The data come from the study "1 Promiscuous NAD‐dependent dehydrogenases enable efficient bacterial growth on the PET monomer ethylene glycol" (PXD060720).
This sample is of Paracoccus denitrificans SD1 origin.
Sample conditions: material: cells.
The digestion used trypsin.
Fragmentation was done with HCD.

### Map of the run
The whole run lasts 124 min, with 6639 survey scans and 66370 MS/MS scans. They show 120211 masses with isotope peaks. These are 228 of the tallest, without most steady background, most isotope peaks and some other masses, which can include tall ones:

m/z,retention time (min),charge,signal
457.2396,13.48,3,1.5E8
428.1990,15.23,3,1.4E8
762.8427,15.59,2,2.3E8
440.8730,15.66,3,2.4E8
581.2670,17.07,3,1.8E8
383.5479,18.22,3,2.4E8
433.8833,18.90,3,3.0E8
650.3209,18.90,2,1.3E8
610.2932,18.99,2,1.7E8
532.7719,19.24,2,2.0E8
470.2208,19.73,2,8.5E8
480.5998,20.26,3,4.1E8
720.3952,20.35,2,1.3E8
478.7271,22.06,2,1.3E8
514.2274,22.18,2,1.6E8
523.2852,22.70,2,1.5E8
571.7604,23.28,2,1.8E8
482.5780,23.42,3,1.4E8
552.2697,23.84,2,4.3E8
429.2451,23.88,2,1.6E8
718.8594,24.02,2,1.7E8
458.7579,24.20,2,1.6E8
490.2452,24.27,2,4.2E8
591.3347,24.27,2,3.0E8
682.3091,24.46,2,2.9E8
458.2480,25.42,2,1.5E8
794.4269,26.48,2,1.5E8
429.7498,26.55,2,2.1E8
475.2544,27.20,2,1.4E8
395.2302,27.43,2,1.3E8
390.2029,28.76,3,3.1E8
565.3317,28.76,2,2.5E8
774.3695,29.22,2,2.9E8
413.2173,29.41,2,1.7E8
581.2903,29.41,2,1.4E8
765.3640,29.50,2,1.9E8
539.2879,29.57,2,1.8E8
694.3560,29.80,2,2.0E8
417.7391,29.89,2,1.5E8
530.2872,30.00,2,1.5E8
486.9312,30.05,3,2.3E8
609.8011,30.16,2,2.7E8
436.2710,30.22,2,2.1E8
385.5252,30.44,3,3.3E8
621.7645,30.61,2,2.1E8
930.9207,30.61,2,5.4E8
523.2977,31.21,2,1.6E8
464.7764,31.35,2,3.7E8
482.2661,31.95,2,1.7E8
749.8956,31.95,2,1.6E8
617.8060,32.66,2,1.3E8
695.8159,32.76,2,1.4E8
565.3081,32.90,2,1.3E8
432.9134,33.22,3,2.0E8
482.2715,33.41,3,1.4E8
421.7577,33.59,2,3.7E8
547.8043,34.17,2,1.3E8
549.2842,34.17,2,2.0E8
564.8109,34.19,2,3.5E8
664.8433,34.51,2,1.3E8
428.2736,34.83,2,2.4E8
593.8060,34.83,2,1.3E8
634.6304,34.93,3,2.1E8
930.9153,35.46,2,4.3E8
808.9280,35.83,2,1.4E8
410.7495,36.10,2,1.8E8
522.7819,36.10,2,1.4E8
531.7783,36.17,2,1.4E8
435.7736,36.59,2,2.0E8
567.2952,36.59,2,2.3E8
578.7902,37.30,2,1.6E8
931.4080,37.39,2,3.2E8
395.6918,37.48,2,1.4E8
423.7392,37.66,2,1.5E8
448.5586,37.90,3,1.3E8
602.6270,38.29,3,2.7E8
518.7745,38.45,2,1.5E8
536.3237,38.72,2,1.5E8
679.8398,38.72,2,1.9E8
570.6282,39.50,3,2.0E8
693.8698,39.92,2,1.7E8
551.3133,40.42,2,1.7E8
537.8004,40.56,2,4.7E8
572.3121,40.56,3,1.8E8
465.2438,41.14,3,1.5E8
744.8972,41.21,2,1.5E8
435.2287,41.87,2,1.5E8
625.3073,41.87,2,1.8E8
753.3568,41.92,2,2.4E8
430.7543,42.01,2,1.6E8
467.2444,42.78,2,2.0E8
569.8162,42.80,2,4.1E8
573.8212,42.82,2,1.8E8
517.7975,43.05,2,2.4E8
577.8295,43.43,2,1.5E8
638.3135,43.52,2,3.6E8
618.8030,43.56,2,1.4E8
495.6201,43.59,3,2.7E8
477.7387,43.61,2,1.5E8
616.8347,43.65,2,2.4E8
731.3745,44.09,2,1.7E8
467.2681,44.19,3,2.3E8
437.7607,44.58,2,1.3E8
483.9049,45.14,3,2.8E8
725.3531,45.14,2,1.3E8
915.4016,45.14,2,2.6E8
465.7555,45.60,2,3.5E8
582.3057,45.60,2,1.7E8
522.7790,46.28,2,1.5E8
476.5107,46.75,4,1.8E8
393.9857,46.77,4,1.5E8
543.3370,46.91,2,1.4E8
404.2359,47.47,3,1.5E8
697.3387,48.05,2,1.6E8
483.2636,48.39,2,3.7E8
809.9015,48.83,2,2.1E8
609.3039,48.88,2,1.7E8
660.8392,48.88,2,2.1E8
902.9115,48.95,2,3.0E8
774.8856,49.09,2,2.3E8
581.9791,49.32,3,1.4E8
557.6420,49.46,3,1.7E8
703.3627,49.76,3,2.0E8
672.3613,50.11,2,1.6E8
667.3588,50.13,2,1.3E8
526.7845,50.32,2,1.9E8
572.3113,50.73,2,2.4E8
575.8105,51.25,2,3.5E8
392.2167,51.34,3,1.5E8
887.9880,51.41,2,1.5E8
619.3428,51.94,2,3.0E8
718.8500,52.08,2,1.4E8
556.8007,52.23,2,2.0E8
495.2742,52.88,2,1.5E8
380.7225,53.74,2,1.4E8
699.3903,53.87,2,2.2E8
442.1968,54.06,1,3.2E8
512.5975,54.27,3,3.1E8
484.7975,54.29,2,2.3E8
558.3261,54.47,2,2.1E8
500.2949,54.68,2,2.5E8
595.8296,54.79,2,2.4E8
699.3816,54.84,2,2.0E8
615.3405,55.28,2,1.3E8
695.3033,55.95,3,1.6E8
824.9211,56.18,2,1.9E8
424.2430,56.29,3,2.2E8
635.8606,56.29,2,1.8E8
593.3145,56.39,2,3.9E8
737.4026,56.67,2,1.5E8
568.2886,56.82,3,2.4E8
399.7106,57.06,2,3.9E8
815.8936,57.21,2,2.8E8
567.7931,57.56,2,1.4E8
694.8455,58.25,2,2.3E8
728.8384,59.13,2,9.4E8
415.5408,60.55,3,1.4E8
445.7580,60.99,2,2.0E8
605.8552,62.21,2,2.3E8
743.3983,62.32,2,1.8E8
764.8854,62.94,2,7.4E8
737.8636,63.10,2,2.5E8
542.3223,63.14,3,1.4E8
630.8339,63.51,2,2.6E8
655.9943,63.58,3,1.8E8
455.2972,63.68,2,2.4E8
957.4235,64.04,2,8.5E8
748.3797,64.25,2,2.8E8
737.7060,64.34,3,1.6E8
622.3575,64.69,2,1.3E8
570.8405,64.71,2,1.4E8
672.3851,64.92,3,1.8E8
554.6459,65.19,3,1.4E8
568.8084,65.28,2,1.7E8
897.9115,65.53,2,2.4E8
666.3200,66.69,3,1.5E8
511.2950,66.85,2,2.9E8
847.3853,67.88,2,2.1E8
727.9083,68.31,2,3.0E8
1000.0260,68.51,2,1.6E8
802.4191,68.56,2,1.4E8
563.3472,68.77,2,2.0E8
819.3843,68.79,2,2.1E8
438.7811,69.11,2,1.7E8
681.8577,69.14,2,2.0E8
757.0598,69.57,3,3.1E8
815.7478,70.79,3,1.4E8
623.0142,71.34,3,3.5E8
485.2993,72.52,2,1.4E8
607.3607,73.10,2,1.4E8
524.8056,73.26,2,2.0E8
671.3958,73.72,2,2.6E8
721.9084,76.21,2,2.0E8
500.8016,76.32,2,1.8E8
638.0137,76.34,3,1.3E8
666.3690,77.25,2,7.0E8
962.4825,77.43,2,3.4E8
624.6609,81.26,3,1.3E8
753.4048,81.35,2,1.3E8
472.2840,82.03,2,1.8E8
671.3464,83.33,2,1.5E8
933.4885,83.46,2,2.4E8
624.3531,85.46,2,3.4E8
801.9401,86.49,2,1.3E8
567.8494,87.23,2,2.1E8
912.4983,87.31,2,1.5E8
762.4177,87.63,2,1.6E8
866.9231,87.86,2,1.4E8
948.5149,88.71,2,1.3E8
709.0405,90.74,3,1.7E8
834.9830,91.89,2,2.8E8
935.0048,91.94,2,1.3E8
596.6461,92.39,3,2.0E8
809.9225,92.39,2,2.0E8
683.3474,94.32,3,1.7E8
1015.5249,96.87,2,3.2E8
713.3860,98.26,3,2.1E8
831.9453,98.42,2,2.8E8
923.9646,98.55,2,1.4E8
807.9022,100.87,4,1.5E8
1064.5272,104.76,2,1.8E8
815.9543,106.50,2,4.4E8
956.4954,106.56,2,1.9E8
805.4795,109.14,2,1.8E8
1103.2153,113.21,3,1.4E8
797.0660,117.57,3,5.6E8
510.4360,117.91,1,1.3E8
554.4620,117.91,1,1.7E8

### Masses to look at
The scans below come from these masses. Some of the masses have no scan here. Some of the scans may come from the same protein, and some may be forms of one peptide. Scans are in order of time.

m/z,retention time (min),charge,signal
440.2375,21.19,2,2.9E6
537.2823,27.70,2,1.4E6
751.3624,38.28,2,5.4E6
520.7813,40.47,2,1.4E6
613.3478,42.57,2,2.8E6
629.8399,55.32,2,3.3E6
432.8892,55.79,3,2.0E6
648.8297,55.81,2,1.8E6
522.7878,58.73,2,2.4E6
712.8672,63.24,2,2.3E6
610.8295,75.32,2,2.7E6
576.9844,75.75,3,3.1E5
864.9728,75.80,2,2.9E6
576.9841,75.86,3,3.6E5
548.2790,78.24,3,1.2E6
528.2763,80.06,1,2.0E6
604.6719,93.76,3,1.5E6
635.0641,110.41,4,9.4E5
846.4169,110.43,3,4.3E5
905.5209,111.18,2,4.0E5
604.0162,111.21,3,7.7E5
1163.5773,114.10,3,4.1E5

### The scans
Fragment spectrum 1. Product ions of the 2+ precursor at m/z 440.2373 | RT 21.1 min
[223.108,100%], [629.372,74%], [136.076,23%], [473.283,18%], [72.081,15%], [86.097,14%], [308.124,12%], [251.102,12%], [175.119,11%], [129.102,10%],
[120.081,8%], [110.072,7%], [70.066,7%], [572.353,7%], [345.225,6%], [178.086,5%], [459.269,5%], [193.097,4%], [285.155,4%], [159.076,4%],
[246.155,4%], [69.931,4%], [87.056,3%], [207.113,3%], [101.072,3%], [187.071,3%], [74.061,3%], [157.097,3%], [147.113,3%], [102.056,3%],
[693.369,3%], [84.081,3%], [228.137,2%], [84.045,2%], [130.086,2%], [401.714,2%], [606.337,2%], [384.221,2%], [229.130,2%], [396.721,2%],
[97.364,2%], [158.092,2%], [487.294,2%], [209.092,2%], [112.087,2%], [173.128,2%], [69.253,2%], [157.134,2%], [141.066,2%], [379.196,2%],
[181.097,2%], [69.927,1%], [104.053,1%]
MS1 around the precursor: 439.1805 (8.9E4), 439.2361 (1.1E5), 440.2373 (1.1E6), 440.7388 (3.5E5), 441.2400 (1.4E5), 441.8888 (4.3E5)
Candidate: SYGVQVAR
Confidence in the match: 0.99
From: DNA mismatch repair protein MutS (mutS, A1B095)
Ion assignments:
175.119 y1 +R
246.155 y2 +A
345.225 y3 +V
473.283 y4 +Q
572.353 y5 +V
629.372 y6 +G
396.721 y7(2+) +Y
251.102 b2 +SY
308.124 b3 +G
158.092 y1-NH3
229.130 y2-NH3
223.108 a2
129.102 int. GV-CO
157.097 int. GV
285.155 int. GVQ
384.221 int. GVQV
72.081 imm V
84.045 imm Q-NH3
101.072 imm Q
112.087 imm R-NH3
136.076 imm Y

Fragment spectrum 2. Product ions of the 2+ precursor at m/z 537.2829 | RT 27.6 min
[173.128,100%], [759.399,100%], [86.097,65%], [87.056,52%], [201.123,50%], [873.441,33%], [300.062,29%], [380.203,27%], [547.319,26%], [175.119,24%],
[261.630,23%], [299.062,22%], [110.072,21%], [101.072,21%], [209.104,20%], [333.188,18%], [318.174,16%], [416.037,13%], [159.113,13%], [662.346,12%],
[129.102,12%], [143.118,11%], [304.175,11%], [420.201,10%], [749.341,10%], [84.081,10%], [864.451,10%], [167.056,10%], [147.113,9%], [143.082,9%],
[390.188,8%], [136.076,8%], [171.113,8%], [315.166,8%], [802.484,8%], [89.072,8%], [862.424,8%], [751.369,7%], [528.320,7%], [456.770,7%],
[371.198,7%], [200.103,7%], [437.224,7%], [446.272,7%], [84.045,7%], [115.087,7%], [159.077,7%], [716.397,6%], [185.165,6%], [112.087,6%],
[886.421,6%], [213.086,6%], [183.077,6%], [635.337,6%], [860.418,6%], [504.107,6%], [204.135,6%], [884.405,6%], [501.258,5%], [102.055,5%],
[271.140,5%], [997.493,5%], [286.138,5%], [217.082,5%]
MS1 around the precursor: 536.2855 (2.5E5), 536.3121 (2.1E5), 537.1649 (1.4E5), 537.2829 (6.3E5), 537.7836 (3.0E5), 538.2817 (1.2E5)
Candidate: SLNPDTISAR
Confidence in the match: 0.99
From: DNA mismatch repair protein MutS (mutS, A1B095)
Ion assignments:
175.119 y1 +R
333.188 y3 +SA
446.272 y4 +I
547.319 y5 +T
662.346 y6 +D
759.399 y7 +P
380.203 y7(2+)
873.441 y8 +N
437.224 y8(2+)
201.123 b2 +SL
315.166 b3 +N
371.198 y7-H2O(2+)
173.128 a2
159.077 int. SA
213.086 int. PD
217.082 int. DT
86.097 imm L/I
87.056 imm N
112.087 imm R-NH3

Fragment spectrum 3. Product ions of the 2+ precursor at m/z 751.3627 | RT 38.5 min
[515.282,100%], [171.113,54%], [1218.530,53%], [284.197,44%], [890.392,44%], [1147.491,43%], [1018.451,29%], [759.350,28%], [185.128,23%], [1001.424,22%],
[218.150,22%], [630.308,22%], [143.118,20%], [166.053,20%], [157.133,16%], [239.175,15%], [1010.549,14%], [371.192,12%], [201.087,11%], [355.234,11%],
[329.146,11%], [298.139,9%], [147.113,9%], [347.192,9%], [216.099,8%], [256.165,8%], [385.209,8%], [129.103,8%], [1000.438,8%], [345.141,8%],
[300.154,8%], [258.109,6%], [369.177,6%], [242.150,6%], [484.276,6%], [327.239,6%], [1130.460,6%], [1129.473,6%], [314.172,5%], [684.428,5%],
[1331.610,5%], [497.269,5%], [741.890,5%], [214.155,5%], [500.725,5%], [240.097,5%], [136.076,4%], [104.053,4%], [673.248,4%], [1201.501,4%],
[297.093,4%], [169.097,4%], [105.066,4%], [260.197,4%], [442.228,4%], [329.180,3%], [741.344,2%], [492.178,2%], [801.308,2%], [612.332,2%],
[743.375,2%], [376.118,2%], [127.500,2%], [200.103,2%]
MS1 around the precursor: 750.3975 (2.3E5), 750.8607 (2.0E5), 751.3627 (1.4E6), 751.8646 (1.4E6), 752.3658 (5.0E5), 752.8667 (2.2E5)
Candidate: VAIAEQMEDPAEAK
Confidence in the match: 0.99
From: DNA mismatch repair protein MutS (mutS, A1B095)
Ion assignments:
147.113 y1 +K
218.150 y2 +A
347.192 y3 +E
515.282 y5 +PA
630.308 y6 +D
759.350 y7 +E
890.392 y8 +M
1018.451 y9 +Q
1147.491 y10 +E
1218.530 y11 +A
1331.610 y12 +I
171.113 b2 +VA
284.197 b3 +I
355.234 b4 +A
484.276 b5 +E
612.332 b6 +Q
743.375 b7 +M
129.103 y1-H2O
329.180 y3-H2O
497.269 y5-H2O
741.344 y7-H2O
1000.438 y9-H2O
1001.424 y9-NH3
500.725 y9-H2O(2+)
1129.473 y10-H2O
1130.460 y10-NH3
1201.501 y11-NH3
143.118 a2
327.239 a4
157.133 int. AI-CO
169.097 int. PA
185.128 int. AI
201.087 int. AE
240.097 int. EQ-H2O
256.165 int. AIA
258.109 int. EQ
298.139 int. PAE
314.172 int. IAE
329.146 int. AEQ
369.177 int. PAEA
376.118 int. MED
385.209 int. AIAE
442.228 int. IAEQ
104.053 imm M
Likely co-fragmented peptide: SQEM[Oxidation]PNDPDLVIK (2+, m/z 751.36): b2 216.099, y2 260.197, b3 345.141, b4 492.178, y6 684.428, y9 1010.549

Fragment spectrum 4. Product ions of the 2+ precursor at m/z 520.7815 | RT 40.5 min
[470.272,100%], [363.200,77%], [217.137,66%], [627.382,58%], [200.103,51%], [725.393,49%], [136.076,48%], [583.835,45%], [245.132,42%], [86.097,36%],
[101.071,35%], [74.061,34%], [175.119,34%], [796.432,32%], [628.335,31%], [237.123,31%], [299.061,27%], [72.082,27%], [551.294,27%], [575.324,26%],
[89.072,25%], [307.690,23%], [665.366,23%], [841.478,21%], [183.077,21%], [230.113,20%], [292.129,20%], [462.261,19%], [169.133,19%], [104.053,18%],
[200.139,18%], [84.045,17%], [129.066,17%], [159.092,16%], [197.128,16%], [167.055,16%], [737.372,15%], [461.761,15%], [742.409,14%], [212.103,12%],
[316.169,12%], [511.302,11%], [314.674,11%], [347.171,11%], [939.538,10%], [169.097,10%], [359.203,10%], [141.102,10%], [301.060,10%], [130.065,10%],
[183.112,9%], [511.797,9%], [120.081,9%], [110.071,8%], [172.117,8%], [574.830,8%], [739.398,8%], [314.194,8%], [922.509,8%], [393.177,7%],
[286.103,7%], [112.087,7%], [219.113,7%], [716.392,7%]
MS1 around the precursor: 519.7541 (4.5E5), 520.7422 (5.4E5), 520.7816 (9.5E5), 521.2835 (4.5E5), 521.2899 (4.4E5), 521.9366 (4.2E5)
Candidate: MLAPPLNER
Confidence in the match: 0.98
From: DNA mismatch repair protein MutS (mutS, A1B095)
Ion assignments:
175.119 y1 +R
628.335 y5
314.674 y5(2+)
725.393 y6 +P
363.200 y6(2+)
796.432 y7 +A
245.132 b2 +ML
316.169 b3 +A
217.137 a2
84.045 imm E-H2O
86.097 imm L/I
104.053 imm M
112.087 imm R-NH3

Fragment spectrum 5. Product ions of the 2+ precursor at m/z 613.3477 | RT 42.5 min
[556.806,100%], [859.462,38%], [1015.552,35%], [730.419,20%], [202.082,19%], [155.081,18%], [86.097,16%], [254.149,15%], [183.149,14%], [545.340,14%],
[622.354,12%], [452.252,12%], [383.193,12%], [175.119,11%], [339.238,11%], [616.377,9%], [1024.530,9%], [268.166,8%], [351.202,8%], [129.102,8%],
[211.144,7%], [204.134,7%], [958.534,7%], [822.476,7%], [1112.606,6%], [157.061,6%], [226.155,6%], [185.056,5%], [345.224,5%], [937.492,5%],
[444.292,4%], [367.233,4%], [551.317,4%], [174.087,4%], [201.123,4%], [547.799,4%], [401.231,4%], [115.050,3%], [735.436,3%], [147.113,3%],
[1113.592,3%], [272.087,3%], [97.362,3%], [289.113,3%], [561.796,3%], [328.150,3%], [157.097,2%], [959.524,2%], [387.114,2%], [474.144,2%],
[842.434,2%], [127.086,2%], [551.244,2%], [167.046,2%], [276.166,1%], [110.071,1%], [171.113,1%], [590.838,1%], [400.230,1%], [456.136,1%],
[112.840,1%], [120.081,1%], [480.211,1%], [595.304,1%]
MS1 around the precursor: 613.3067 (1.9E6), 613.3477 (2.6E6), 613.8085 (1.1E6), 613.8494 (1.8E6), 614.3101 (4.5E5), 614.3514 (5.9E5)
Candidate: LPGVENATVAVR
Confidence in the match: 0.99
From: DNA mismatch repair protein MutS (mutS, A1B095)
Ion assignments:
175.119 y1 +R
345.224 y3 +AV
444.292 y4 +V
545.340 y5 +T
616.377 y6 +A
730.419 y7 +N
859.462 y8 +E
958.534 y9 +V
1015.552 y10 +G
1112.606 y11 +P
556.806 y11(2+)
211.144 b2 +LP
268.166 b3 +G
367.233 b4 +V
842.434 y8-NH3
547.799 y11-H2O(2+)
183.149 a2
339.238 a4
127.086 int. PG-CO
129.102 int. GV-CO
155.081 int. PG
157.097 int. GV
171.113 int. VA
201.123 int. TV
254.149 int. PGV
383.193 int. PGVE
86.097 imm L/I
Likely co-fragmented peptide: SNSDSIAVTFGK (2+, m/z 613.31): y1 147.113, b2 202.082, y2 204.134, b3 289.113, y3 351.202, y4 452.252, y5 551.317, y6 622.354, y7 735.436, y8 822.476, y9 937.492, y10 1024.530

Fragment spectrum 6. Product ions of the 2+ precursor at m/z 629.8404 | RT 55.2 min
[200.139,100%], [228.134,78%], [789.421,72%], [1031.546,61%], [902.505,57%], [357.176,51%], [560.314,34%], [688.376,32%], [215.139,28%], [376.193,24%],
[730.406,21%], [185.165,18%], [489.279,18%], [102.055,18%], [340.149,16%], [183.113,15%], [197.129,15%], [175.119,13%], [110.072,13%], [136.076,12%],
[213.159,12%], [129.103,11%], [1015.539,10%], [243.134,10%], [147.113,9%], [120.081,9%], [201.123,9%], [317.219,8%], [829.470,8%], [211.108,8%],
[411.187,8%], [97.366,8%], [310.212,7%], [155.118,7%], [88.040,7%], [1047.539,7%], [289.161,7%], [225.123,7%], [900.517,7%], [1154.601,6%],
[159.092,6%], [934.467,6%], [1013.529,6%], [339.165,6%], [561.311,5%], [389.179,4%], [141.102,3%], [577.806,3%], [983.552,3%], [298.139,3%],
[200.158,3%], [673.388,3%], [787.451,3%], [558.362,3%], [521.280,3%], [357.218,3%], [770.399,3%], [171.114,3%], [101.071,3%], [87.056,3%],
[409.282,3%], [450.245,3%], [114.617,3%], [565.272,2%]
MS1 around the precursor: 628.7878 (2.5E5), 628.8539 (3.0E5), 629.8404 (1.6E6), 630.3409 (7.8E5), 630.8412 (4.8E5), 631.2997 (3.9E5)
Candidate: NLELTQALSGGR
Confidence in the match: 0.99
From: DNA mismatch repair protein MutS (mutS, A1B095)
Ion assignments:
175.119 y1 +R
289.161 y3 +GG
376.193 y4 +S
489.279 y5 +L
560.314 y6 +A
688.376 y7 +Q
789.421 y8 +T
902.505 y9 +L
1031.546 y10 +E
228.134 b2 +NL
357.176 b3 +E
770.399 b7
1013.529 y10-H2O
211.108 b2-NH3
339.165 b3-H2O
340.149 b3-NH3
87.056 a1
200.139 a2
183.113 int. LS-H2O
197.129 int. LT-H2O
201.123 int. LS
215.139 int. LT
225.123 int. LE-H2O
243.134 int. LE
101.071 imm Q
102.055 imm E

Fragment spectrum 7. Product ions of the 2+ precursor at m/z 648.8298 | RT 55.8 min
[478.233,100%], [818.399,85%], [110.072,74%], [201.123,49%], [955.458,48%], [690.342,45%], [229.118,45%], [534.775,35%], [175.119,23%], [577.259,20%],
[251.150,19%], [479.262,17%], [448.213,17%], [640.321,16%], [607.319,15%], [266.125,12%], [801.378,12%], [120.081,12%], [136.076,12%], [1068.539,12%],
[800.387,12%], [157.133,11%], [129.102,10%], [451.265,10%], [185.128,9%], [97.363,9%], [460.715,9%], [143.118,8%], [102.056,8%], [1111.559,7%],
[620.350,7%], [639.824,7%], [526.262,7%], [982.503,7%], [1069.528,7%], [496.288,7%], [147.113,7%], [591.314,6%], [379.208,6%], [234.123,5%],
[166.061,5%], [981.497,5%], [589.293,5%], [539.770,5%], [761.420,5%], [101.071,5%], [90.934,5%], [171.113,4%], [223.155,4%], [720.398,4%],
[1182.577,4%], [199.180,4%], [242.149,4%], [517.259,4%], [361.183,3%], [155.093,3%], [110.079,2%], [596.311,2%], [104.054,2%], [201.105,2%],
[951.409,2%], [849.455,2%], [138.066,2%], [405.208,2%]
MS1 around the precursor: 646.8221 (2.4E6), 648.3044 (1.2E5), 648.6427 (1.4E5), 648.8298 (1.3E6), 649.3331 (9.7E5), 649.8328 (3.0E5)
Candidate: DILHQLESGER
Confidence in the match: 0.99
From: DNA mismatch repair protein MutS (mutS, A1B095)
Ion assignments:
175.119 y1 +R
361.183 y3 +GE
448.213 y4 +S
577.259 y5 +E
690.342 y6 +L
818.399 y7 +Q
955.458 y8 +H
478.233 y8(2+)
1068.539 y9 +L
534.775 y9(2+)
591.314 y10(2+) +I
229.118 b2 +DI
479.262 b4 +LH
607.319 b5 +Q
720.398 b6 +L
800.387 y7-H2O
801.378 y7-NH3
526.262 y9-NH3(2+)
201.123 a2
451.265 a4
639.824 prec-H2O(2+)
640.321 prec-NH3(2+)
223.155 int. LH-CO
242.149 int. QL
251.150 int. LH
266.125 int. HQ
379.208 int. LHQ
101.071 imm Q
102.056 imm E
110.072 imm H

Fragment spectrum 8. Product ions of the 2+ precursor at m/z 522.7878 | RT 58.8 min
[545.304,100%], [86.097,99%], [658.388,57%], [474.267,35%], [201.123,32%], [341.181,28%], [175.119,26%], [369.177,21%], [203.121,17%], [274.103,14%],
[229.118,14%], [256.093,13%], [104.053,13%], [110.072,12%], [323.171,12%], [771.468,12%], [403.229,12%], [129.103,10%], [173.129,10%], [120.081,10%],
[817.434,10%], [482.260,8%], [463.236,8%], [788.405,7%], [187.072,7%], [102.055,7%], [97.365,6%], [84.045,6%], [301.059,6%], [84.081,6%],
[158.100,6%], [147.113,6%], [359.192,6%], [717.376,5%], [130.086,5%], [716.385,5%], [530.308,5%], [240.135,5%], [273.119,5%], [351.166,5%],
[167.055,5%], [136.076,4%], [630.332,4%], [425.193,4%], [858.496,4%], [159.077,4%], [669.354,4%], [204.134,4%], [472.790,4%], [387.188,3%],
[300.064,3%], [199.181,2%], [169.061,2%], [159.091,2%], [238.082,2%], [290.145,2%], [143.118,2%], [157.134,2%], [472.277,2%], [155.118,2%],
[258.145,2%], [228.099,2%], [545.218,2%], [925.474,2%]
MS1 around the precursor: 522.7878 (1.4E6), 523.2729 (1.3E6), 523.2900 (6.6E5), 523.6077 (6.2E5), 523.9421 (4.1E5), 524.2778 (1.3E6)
Candidate: EGSLLAAIDR
Confidence in the match: 0.99
From: DNA mismatch repair protein MutS (mutS, A1B095)
Ion assignments:
175.119 y1 +R
290.145 y2 +D
403.229 y3 +I
474.267 y4 +A
545.304 y5 +A
658.388 y6 +L
771.468 y7 +L
858.496 y8 +S
187.072 b2 +EG
274.103 b3 +S
387.188 b4 +L
273.119 y2-NH3
169.061 b2-H2O
256.093 b3-H2O
369.177 b4-H2O
482.260 b5-H2O
102.055 a1
159.077 a2
359.192 a4
173.129 int. SL-CO
201.123 int. SL
229.118 int. ID
240.135 int. GSL-H2O
258.145 int. GSL
84.045 imm E-H2O
86.097 imm L/I

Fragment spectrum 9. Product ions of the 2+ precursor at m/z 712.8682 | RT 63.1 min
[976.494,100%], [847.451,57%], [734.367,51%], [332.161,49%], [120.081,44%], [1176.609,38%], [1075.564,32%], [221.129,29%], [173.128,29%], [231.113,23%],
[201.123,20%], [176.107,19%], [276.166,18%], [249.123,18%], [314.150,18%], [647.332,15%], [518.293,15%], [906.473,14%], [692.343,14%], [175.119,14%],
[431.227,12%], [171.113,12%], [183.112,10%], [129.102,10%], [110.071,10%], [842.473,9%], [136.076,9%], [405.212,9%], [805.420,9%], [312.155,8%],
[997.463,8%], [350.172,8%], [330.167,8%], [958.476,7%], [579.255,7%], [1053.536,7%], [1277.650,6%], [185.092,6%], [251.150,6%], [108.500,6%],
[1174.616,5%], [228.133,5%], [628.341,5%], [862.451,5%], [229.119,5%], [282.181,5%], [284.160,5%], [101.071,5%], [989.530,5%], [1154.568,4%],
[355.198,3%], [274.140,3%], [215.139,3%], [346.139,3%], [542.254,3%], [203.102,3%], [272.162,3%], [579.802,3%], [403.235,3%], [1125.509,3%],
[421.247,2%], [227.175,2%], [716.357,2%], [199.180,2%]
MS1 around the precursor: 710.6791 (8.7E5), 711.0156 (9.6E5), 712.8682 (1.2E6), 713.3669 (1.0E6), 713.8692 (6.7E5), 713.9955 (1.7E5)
Candidate: FTTVELSELETR
Confidence in the match: 0.99
From: DNA mismatch repair protein MutS (mutS, A1B095)
Ion assignments:
175.119 y1 +R
276.166 y2 +T
405.212 y3 +E
518.293 y4 +L
647.332 y5 +E
734.367 y6 +S
847.451 y7 +L
976.494 y8 +E
1075.564 y9 +V
1176.609 y10 +T
1277.650 y11 +T
249.123 b2 +FT
350.172 b3 +T
716.357 y6-H2O
958.476 y8-H2O
579.802 y10-H2O(2+)
231.113 b2-H2O
332.161 b3-H2O
431.227 b4-H2O
221.129 a2
173.128 int. TV-CO
183.112 int. TV-H2O
185.092 int. TT-H2O
201.123 int. TV
203.102 int. TT
229.119 int. VE
312.155 int. TVE-H2O
330.167 int. TVE
120.081 imm F

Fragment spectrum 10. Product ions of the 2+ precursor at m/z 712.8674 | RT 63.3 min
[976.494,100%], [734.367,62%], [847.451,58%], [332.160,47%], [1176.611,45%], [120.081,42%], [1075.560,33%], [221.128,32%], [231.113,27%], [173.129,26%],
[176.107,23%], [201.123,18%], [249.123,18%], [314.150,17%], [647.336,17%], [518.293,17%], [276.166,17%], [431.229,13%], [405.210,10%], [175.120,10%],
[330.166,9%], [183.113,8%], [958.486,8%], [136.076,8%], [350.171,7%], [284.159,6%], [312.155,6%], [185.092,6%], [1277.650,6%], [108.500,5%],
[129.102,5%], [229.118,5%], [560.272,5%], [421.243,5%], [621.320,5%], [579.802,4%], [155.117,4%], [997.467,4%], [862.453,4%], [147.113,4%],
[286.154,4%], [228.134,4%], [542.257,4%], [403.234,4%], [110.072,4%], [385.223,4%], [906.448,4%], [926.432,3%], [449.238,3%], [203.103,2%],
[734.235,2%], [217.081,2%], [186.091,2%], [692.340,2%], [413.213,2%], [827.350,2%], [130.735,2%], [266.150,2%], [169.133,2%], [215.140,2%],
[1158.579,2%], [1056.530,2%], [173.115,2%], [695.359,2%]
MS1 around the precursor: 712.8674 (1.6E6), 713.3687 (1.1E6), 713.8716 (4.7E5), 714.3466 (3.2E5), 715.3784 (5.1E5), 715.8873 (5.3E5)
The same precursor as scan 9 and at about the same time. Recurring here: that scan's y4, y5, y6, y7, y8, y9, y10 and y11.
Candidate: FTTVELSELETR
Confidence in the match: 0.99
From: DNA mismatch repair protein MutS (mutS, A1B095)
Ion assignments:
175.120 y1 +R
276.166 y2 +T
405.210 y3 +E
518.293 y4 +L
647.336 y5 +E
734.367 y6 +S
847.451 y7 +L
976.494 y8 +E
1075.560 y9 +V
1176.611 y10 +T
1277.650 y11 +T
249.123 b2 +FT
350.171 b3 +T
449.238 b4 +V
958.486 y8-H2O
579.802 y10-H2O(2+)
231.113 b2-H2O
332.160 b3-H2O
431.229 b4-H2O
560.272 b5-H2O
221.128 a2
421.243 a4
173.129 int. TV-CO
183.113 int. TV-H2O
185.092 int. TT-H2O
201.123 int. TV
203.103 int. TT
217.081 int. SE
229.118 int. VE
312.155 int. TVE-H2O
330.166 int. TVE
120.081 imm F

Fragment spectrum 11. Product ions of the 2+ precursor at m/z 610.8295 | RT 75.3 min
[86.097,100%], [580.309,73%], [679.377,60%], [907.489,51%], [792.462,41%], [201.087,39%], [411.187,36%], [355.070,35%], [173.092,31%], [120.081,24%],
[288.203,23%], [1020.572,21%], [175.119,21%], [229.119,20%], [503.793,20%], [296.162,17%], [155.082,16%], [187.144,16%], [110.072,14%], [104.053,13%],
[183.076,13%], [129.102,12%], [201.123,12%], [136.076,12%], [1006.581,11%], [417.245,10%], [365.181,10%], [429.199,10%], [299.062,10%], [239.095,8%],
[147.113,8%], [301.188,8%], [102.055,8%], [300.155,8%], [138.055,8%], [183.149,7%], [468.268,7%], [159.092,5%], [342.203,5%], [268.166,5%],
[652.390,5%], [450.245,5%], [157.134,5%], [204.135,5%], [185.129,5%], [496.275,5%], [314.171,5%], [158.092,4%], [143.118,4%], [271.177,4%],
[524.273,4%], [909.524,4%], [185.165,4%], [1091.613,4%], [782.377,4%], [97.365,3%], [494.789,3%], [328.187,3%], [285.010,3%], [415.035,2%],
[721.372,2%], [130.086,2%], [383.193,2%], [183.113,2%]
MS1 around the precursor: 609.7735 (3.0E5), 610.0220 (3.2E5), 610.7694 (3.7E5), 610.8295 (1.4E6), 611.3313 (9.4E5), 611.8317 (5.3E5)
Candidate: EALDLVYELR
Confidence in the match: 0.99
From: DNA mismatch repair protein MutS (mutS, A1B095)
Ion assignments:
175.119 y1 +R
288.203 y2 +L
417.245 y3 +E
580.309 y4 +Y
679.377 y5 +V
792.462 y6 +L
907.489 y7 +D
1020.572 y8 +L
1091.613 y9 +A
201.087 b2 +EA
314.171 b3 +L
429.199 b4 +D
158.092 y1-NH3
271.177 y2-NH3
183.076 b2-H2O
296.162 b3-H2O
411.187 b4-H2O
524.273 b5-H2O
102.055 a1
173.092 a2
157.134 int. AL-CO
185.129 int. AL
201.123 int. LD-CO
229.119 int. LD
300.155 int. ALD
328.187 int. DLV
342.203 int. LDL
86.097 imm L/I
136.076 imm Y

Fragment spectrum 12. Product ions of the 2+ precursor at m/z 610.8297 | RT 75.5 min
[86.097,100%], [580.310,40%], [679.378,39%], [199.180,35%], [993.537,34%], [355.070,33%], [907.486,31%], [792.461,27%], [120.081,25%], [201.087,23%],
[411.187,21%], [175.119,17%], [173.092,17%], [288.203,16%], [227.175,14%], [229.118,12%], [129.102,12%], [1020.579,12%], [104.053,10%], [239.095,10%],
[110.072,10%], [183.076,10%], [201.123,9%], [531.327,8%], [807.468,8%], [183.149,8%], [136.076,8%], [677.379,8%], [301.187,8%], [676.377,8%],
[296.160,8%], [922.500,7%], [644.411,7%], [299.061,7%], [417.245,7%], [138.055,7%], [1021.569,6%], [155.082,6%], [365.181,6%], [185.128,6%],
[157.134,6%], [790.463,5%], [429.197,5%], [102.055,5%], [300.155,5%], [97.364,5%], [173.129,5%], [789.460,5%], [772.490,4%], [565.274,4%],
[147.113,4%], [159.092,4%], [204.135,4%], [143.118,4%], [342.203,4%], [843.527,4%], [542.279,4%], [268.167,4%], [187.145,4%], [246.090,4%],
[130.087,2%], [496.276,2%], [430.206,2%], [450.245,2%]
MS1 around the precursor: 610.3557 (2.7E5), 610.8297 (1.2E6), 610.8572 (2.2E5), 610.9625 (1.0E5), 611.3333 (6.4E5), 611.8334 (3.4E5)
Same precursor as scan 11 and at about the same time. Recurring here: that scan's y1, y2, y3, y4, y5, y6, y7 and y8.
Candidate: EALDLVYELR
Confidence in the match: 0.99
From: DNA mismatch repair protein MutS (mutS, A1B095)
Ion assignments:
175.119 y1 +R
288.203 y2 +L
417.245 y3 +E
580.310 y4 +Y
679.378 y5 +V
792.461 y6 +L
907.486 y7 +D
1020.579 y8 +L
201.087 b2 +EA
429.197 b4 +LD
542.279 b5 +L
183.076 b2-H2O
296.160 b3-H2O
411.187 b4-H2O
102.055 a1
173.092 a2
157.134 int. AL-CO
185.128 int. AL
201.123 int. LD-CO
229.118 int. LD
300.155 int. ALD
342.203 int. LDL
86.097 imm L/I
136.076 imm Y

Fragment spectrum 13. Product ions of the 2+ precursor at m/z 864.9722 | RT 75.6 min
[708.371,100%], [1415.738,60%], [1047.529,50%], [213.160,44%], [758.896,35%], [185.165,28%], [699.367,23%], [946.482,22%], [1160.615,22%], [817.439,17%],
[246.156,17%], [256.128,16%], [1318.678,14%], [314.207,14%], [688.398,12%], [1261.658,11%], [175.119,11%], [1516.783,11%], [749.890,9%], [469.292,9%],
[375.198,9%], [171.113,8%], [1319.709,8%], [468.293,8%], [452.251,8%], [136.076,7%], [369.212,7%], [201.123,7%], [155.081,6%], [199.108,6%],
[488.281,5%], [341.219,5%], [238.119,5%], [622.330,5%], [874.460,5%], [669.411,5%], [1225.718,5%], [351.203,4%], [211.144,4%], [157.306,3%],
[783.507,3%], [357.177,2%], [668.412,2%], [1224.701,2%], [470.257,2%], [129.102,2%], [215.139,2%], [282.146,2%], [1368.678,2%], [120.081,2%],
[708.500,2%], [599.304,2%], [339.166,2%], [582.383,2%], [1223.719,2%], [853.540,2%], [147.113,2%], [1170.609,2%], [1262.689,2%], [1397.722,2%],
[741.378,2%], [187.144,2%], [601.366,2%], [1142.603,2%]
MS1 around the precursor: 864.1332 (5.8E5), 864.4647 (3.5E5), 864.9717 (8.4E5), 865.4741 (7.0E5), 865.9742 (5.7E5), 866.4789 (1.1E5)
Candidate: LVTPGTLTEESLLEAR
Confidence in the match: 0.99
From: DNA mismatch repair protein MutS (mutS, A1B095)
Ion assignments:
175.119 y1 +R
246.156 y2 +A
375.198 y3 +E
488.281 y4 +L
601.366 y5 +L
688.398 y6 +S
817.439 y7 +E
946.482 y8 +E
1047.529 y9 +T
1160.615 y10 +L
1261.658 y11 +T
1318.678 y12 +G
1415.738 y13 +P
708.371 y13(2+)
1516.783 y14 +T
758.896 y14(2+)
213.160 b2 +LV
314.207 b3 +T
1142.603 y10-H2O
622.330 y11-H2O(2+)
1397.722 y13-H2O
699.367 y13-H2O(2+)
749.890 y14-H2O(2+)
185.165 a2
155.081 int. PG
171.113 int. TP-CO
187.144 int. TL-CO
199.108 int. TP
201.123 int. VT
215.139 int. TL
238.119 int. TPG-H2O
256.128 int. TPG
357.177 int. TPGT
369.212 int. PGTL
470.257 int. PGTLT
599.304 int. PGTLTE

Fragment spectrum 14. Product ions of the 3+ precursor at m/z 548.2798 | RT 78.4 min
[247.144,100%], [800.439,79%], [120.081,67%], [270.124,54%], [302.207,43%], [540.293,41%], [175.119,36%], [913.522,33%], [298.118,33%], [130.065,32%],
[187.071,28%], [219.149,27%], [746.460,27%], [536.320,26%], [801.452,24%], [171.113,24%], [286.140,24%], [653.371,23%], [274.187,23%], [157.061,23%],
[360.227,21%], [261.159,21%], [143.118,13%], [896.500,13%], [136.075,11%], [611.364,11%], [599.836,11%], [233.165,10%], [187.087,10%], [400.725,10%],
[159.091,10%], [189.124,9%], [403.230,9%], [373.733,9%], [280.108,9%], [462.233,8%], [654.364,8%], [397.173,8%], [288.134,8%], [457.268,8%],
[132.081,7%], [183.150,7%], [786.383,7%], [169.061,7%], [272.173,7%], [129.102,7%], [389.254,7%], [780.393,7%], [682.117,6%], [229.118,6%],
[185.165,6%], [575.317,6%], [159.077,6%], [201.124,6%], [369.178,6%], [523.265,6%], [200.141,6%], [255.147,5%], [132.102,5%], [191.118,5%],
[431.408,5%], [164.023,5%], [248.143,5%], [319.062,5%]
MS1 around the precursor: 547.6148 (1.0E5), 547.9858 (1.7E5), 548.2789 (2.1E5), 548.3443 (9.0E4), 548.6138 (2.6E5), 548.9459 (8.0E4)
Candidate: EWEGEVIFLHEVR
Confidence in the match: 0.99
From: DNA mismatch repair protein MutS (mutS, A1B095)
Ion assignments:
175.119 y1 +R
274.187 y2 +V
403.230 y3 +E
540.293 y4 +H
653.371 y5 +L
800.439 y6 +F
400.725 y6(2+)
913.522 y7 +I
457.268 y7(2+)
599.836 y10(2+) +GEV
523.265 y4-NH3
896.500 y7-NH3
298.118 b2-H2O
288.134 a2
286.140 int. GEV
360.227 int. VIF
120.081 imm F
159.091 imm W

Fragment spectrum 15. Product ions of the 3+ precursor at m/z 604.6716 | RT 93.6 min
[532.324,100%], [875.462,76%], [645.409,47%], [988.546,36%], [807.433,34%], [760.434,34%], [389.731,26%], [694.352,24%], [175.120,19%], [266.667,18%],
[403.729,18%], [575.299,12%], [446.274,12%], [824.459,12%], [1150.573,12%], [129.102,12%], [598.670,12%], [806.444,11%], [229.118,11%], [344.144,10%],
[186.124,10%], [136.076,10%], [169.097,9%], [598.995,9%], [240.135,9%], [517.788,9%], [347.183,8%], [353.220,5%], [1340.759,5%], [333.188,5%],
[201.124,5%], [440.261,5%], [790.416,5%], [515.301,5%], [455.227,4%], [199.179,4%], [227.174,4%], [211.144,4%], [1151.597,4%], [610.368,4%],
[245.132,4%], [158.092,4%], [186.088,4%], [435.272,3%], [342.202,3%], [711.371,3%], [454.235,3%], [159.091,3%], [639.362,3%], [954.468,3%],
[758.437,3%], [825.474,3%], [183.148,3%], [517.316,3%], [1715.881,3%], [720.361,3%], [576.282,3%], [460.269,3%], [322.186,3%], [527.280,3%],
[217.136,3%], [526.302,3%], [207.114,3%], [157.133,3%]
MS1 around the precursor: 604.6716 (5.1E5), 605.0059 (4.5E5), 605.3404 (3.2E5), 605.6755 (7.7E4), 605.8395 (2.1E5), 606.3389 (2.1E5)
Candidate: QGTGKPAALLDDLPLFR
Confidence in the match: 0.99
From: DNA mismatch repair protein MutS (mutS, A1B095)
Ion assignments:
175.120 y1 +R
322.186 y2 +F
435.272 y3 +L
532.324 y4 +P
266.667 y4(2+)
645.409 y5 +L
760.434 y6 +D
875.462 y7 +D
988.546 y8 +L
1340.759 y12
186.088 b2 +QG
711.371 b8
824.459 b9 +L
515.301 y4-NH3
454.235 b5-H2O
455.227 b5-NH3
694.352 b8-NH3
347.183 b8-H2O(2+)
806.444 b9-H2O
807.433 b9-NH3
403.729 b9-H2O(2+)
460.269 b10-H2O(2+)
517.788 b11-H2O(2+)
1150.573 b12-NH3
575.299 b12-H2O(2+)
158.092 a2
598.670 prec-H2O(3+)
598.995 prec-NH3(3+)
169.097 int. PA
183.148 int. LP-CO
186.124 int. GK
199.179 int. LL-CO
201.124 int. LD-CO
211.144 int. LP
227.174 int. LL
229.118 int. LD
240.135 int. PAA
342.202 int. LLD
344.144 int. LDD
353.220 int. PAAL

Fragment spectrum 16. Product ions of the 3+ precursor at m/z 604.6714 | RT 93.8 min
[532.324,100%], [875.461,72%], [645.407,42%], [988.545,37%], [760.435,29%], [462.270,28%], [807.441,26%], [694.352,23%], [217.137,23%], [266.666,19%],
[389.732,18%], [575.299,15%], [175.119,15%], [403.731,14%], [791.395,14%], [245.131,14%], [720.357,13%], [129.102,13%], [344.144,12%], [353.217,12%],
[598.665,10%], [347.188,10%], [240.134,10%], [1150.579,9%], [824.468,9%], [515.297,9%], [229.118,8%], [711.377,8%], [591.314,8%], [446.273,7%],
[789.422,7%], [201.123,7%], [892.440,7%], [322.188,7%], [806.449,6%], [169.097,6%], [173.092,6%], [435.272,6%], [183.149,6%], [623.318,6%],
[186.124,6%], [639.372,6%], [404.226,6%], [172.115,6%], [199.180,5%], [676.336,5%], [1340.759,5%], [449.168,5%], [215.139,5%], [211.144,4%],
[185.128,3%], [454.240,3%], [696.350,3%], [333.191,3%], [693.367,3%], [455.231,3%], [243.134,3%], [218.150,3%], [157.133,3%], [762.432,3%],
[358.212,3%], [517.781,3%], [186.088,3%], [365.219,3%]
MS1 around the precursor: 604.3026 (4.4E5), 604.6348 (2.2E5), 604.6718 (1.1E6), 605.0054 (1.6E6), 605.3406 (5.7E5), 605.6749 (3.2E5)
The same precursor as scan 15 and at about the same time. The peaks in common include that scan's y3, y4, y4(2+), y5, y6, y7, y8 and y12.
Candidate: QGTGKPAALLDDLPLFR
Confidence in the match: 0.99
From: DNA mismatch repair protein MutS (mutS, A1B095)
Ion assignments:
175.119 y1 +R
322.188 y2 +F
435.272 y3 +L
532.324 y4 +P
266.666 y4(2+)
645.407 y5 +L
760.435 y6 +D
875.461 y7 +D
988.545 y8 +L
1340.759 y12
186.088 b2 +QG
711.377 b8
824.468 b9 +L
515.297 y4-NH3
454.240 b5-H2O
623.318 b7-NH3
693.367 b8-H2O
694.352 b8-NH3
347.188 b8-H2O(2+)
806.449 b9-H2O
807.441 b9-NH3
403.731 b9-H2O(2+)
404.226 b9-NH3(2+)
517.781 b11-H2O(2+)
1150.579 b12-NH3
575.299 b12-H2O(2+)
598.665 prec-H2O(3+)
157.133 int. AL-CO
169.097 int. PA
183.149 int. LP-CO
185.128 int. AL
186.124 int. GK
201.123 int. LD-CO
211.144 int. LP
229.118 int. LD
240.134 int. PAA
344.144 int. LDD
353.217 int. PAAL
358.212 int. PLF

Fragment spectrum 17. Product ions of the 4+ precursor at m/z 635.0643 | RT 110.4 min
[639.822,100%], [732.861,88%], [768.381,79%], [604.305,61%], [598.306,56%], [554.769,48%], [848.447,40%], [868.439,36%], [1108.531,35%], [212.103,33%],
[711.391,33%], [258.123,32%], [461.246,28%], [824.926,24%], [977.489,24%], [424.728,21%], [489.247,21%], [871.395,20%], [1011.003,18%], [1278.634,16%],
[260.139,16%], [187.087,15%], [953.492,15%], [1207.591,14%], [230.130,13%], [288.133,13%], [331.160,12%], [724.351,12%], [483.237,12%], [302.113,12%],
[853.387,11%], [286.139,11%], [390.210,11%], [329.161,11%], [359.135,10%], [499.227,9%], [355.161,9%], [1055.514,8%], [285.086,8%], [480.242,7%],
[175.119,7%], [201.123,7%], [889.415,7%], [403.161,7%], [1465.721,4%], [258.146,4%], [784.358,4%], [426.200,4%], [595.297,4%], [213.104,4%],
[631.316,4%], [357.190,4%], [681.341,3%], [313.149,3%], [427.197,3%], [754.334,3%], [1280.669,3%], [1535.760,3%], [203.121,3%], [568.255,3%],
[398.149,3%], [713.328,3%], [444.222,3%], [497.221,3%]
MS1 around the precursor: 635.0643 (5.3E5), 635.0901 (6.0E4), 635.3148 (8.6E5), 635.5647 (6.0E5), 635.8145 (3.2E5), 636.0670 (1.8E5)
Candidate: GTATWDGLSIAWAVMEHLHATNR
Confidence in the match: 0.99
From: DNA mismatch repair protein MutS (mutS, A1B095)
Ion assignments:
175.119 y1 +R
390.210 y3 +TN
461.246 y4 +A
598.306 y5 +H
711.391 y6 +L
848.447 y7 +H
424.728 y7(2+)
977.489 y8 +E
489.247 y8(2+)
1108.531 y9 +M
554.769 y9(2+)
1207.591 y10 +V
604.305 y10(2+)
1278.634 y11 +A
639.822 y11(2+)
732.861 y12(2+) +W
1535.760 y13 +A
768.381 y13(2+)
824.926 y14(2+) +I
868.439 y15(2+) +S
953.492 y17(2+) +GL
1011.003 y18(2+) +D
331.160 b4
444.222 y4-NH3
480.242 y8-H2O(2+)
595.297 y10-H2O(2+)
631.316 y11-NH3(2+)
724.351 y12-NH3(2+)
212.103 b3-H2O
313.149 b4-H2O
499.227 b5-H2O
784.358 b8-H2O
871.395 b9-H2O
1055.514 b11-H2O
201.123 int. LS
230.130 int. AW-CO
258.123 int. AW
258.146 int. GLS
260.139 int. TW-CO
286.139 int. DGL
288.133 int. TW
302.113 int. WD
329.161 int. AWA
357.190 int. WAV
359.135 int. WDG
398.149 int. MEH
403.161 int. TWD
497.221 int. VMEH
213.104 b3-H2O 13C

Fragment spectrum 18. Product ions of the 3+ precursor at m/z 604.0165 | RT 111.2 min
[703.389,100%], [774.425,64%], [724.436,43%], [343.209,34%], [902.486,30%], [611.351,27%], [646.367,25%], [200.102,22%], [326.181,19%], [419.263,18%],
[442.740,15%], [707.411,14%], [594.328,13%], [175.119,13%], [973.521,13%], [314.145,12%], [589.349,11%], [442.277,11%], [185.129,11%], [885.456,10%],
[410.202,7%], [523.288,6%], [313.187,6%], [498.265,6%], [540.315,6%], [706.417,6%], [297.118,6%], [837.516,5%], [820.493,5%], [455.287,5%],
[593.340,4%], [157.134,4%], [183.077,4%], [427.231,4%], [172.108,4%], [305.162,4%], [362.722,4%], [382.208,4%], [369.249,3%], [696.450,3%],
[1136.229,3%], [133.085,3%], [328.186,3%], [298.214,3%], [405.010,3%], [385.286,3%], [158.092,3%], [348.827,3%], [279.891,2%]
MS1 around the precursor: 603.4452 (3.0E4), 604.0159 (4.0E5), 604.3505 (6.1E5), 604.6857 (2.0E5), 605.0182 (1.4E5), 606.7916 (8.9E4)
Candidate: QNALIAILAQAGGFVPAR
Confidence in the match: 0.98
From: DNA mismatch repair protein MutS (mutS, A1B095)
Ion assignments:
175.119 y1 +R
343.209 y3 +PA
172.108 y3(2+)
442.277 y4 +V
589.349 y5 +F
646.367 y6 +G
703.389 y7 +G
774.425 y8 +A
902.486 y9 +Q
973.521 y10 +A
314.145 b3 +QNA
427.231 b4 +L
540.315 b5 +I
611.351 b6 +A
724.436 b7 +I
837.516 b8 +L
158.092 y1-NH3
326.181 y3-NH3
885.456 y9-NH3
297.118 b3-NH3
410.202 b4-NH3
523.288 b5-NH3
593.340 b6-H2O
594.328 b6-NH3
707.411 b7-NH3
820.493 b8-NH3
157.134 int. AL-CO
185.129 int. AL
200.102 int. AQ
298.214 int. ALI
313.187 int. LAQ
369.249 int. ALIA

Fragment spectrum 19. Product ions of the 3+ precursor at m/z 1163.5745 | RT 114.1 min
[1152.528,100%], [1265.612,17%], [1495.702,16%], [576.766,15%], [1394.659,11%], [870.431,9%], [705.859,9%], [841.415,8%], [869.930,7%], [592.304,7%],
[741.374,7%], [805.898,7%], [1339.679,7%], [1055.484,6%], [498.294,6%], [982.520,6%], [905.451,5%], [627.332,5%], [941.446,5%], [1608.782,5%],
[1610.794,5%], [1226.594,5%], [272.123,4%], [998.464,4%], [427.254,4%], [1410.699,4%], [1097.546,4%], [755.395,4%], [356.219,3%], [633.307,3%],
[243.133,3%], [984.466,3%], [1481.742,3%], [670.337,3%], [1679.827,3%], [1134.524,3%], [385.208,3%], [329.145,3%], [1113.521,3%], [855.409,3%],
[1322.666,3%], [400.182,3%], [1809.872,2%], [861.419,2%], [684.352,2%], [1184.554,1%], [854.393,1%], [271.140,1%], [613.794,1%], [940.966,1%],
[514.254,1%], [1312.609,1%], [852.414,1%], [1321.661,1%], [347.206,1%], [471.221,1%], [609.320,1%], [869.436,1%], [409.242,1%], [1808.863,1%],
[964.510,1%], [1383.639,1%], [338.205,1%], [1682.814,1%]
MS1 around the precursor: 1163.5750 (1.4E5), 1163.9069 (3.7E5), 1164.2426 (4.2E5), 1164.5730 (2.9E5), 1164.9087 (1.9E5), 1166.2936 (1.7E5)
Candidate: ELLAAEGANLDEIAAEAGAALTELPGGSFDSSAATR
Confidence in the match: 0.99
From: DNA mismatch repair protein MutS (mutS, A1B095)
Ion assignments:
347.206 y3 +ATR
592.304 y6 +SSA
854.393 y8 +FD
941.446 y9 +S
471.221 y9(2+)
998.464 y10 +G
1055.484 y11 +G
1152.528 y12 +P
576.766 y12(2+)
1265.612 y13 +L
633.307 y13(2+)
1394.659 y14 +E
1495.702 y15 +T
1608.782 y16 +L
1679.827 y17 +A
243.133 b2 +EL
356.219 b3 +L
427.254 b4 +A
498.294 b5 +A
627.332 b6 +E
684.352 b7 +G
755.395 b8 +A
869.436 b9 +N
982.520 b10 +L
1097.546 b11 +D
1226.594 b12 +E
1339.679 b13 +I
1410.699 b14 +A
1481.742 b15 +A
1610.794 b16 +E
1809.872 b19 +AGA
1134.524 y12-H2O
338.205 b3-H2O
409.242 b4-H2O
609.320 b6-H2O
852.414 b9-NH3
964.510 b10-H2O
1321.661 b13-H2O
1322.666 b13-NH3
271.140 int. AGAA
272.123 int. AAE
329.145 int. AAEG
385.208 int. LAAE

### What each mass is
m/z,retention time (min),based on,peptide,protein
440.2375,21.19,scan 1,SYGVQVAR,mutS
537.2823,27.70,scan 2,SLNPDTISAR,mutS
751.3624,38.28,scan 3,VAIAEQMEDPAEAK,mutS
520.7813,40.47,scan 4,MLAPPLNER,mutS
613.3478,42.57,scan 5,LPGVENATVAVR,mutS
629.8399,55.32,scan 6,NLELTQALSGGR,mutS
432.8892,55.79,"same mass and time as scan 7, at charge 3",DILHQLESGER,mutS
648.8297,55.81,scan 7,DILHQLESGER,mutS
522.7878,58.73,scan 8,EGSLLAAIDR,mutS
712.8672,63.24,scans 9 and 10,FTTVELSELETR,mutS
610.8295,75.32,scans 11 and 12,EALDLVYELR,mutS
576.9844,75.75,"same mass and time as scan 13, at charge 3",LVTPGTLTEESLLEAR,mutS
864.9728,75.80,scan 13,LVTPGTLTEESLLEAR,mutS
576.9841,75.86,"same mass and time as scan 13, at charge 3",LVTPGTLTEESLLEAR,mutS
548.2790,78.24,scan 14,EWEGEVIFLHEVR,mutS
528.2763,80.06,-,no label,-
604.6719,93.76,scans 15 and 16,QGTGKPAALLDDLPLFR,mutS
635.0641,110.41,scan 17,GTATWDGLSIAWAVMEHLHATNR,mutS
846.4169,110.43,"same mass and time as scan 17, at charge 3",GTATWDGLSIAWAVMEHLHATNR,mutS
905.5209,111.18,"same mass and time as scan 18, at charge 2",QNALIAILAQAGGFVPAR,mutS
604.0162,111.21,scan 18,QNALIAILAQAGGFVPAR,mutS
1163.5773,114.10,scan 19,ELLAAEGANLDEIAAEAGAALTELPGGSFDSSAATR,mutS

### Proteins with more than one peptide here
- Scans 1, 2, 3, 4, 5, 6, 7, 8, 9, 10, 11, 12, 13, 14, 15, 16, 17, 18 and 19: 16 peptides of DNA mismatch repair protein MutS (mutS, A1B095). These scans cover residues 85-98, 113-128, 176-211, 275-296, 487-495, 508-519, 638-655, 710-732, 751-775, 782-789, 803-830 and 852-871 of its 878 residues.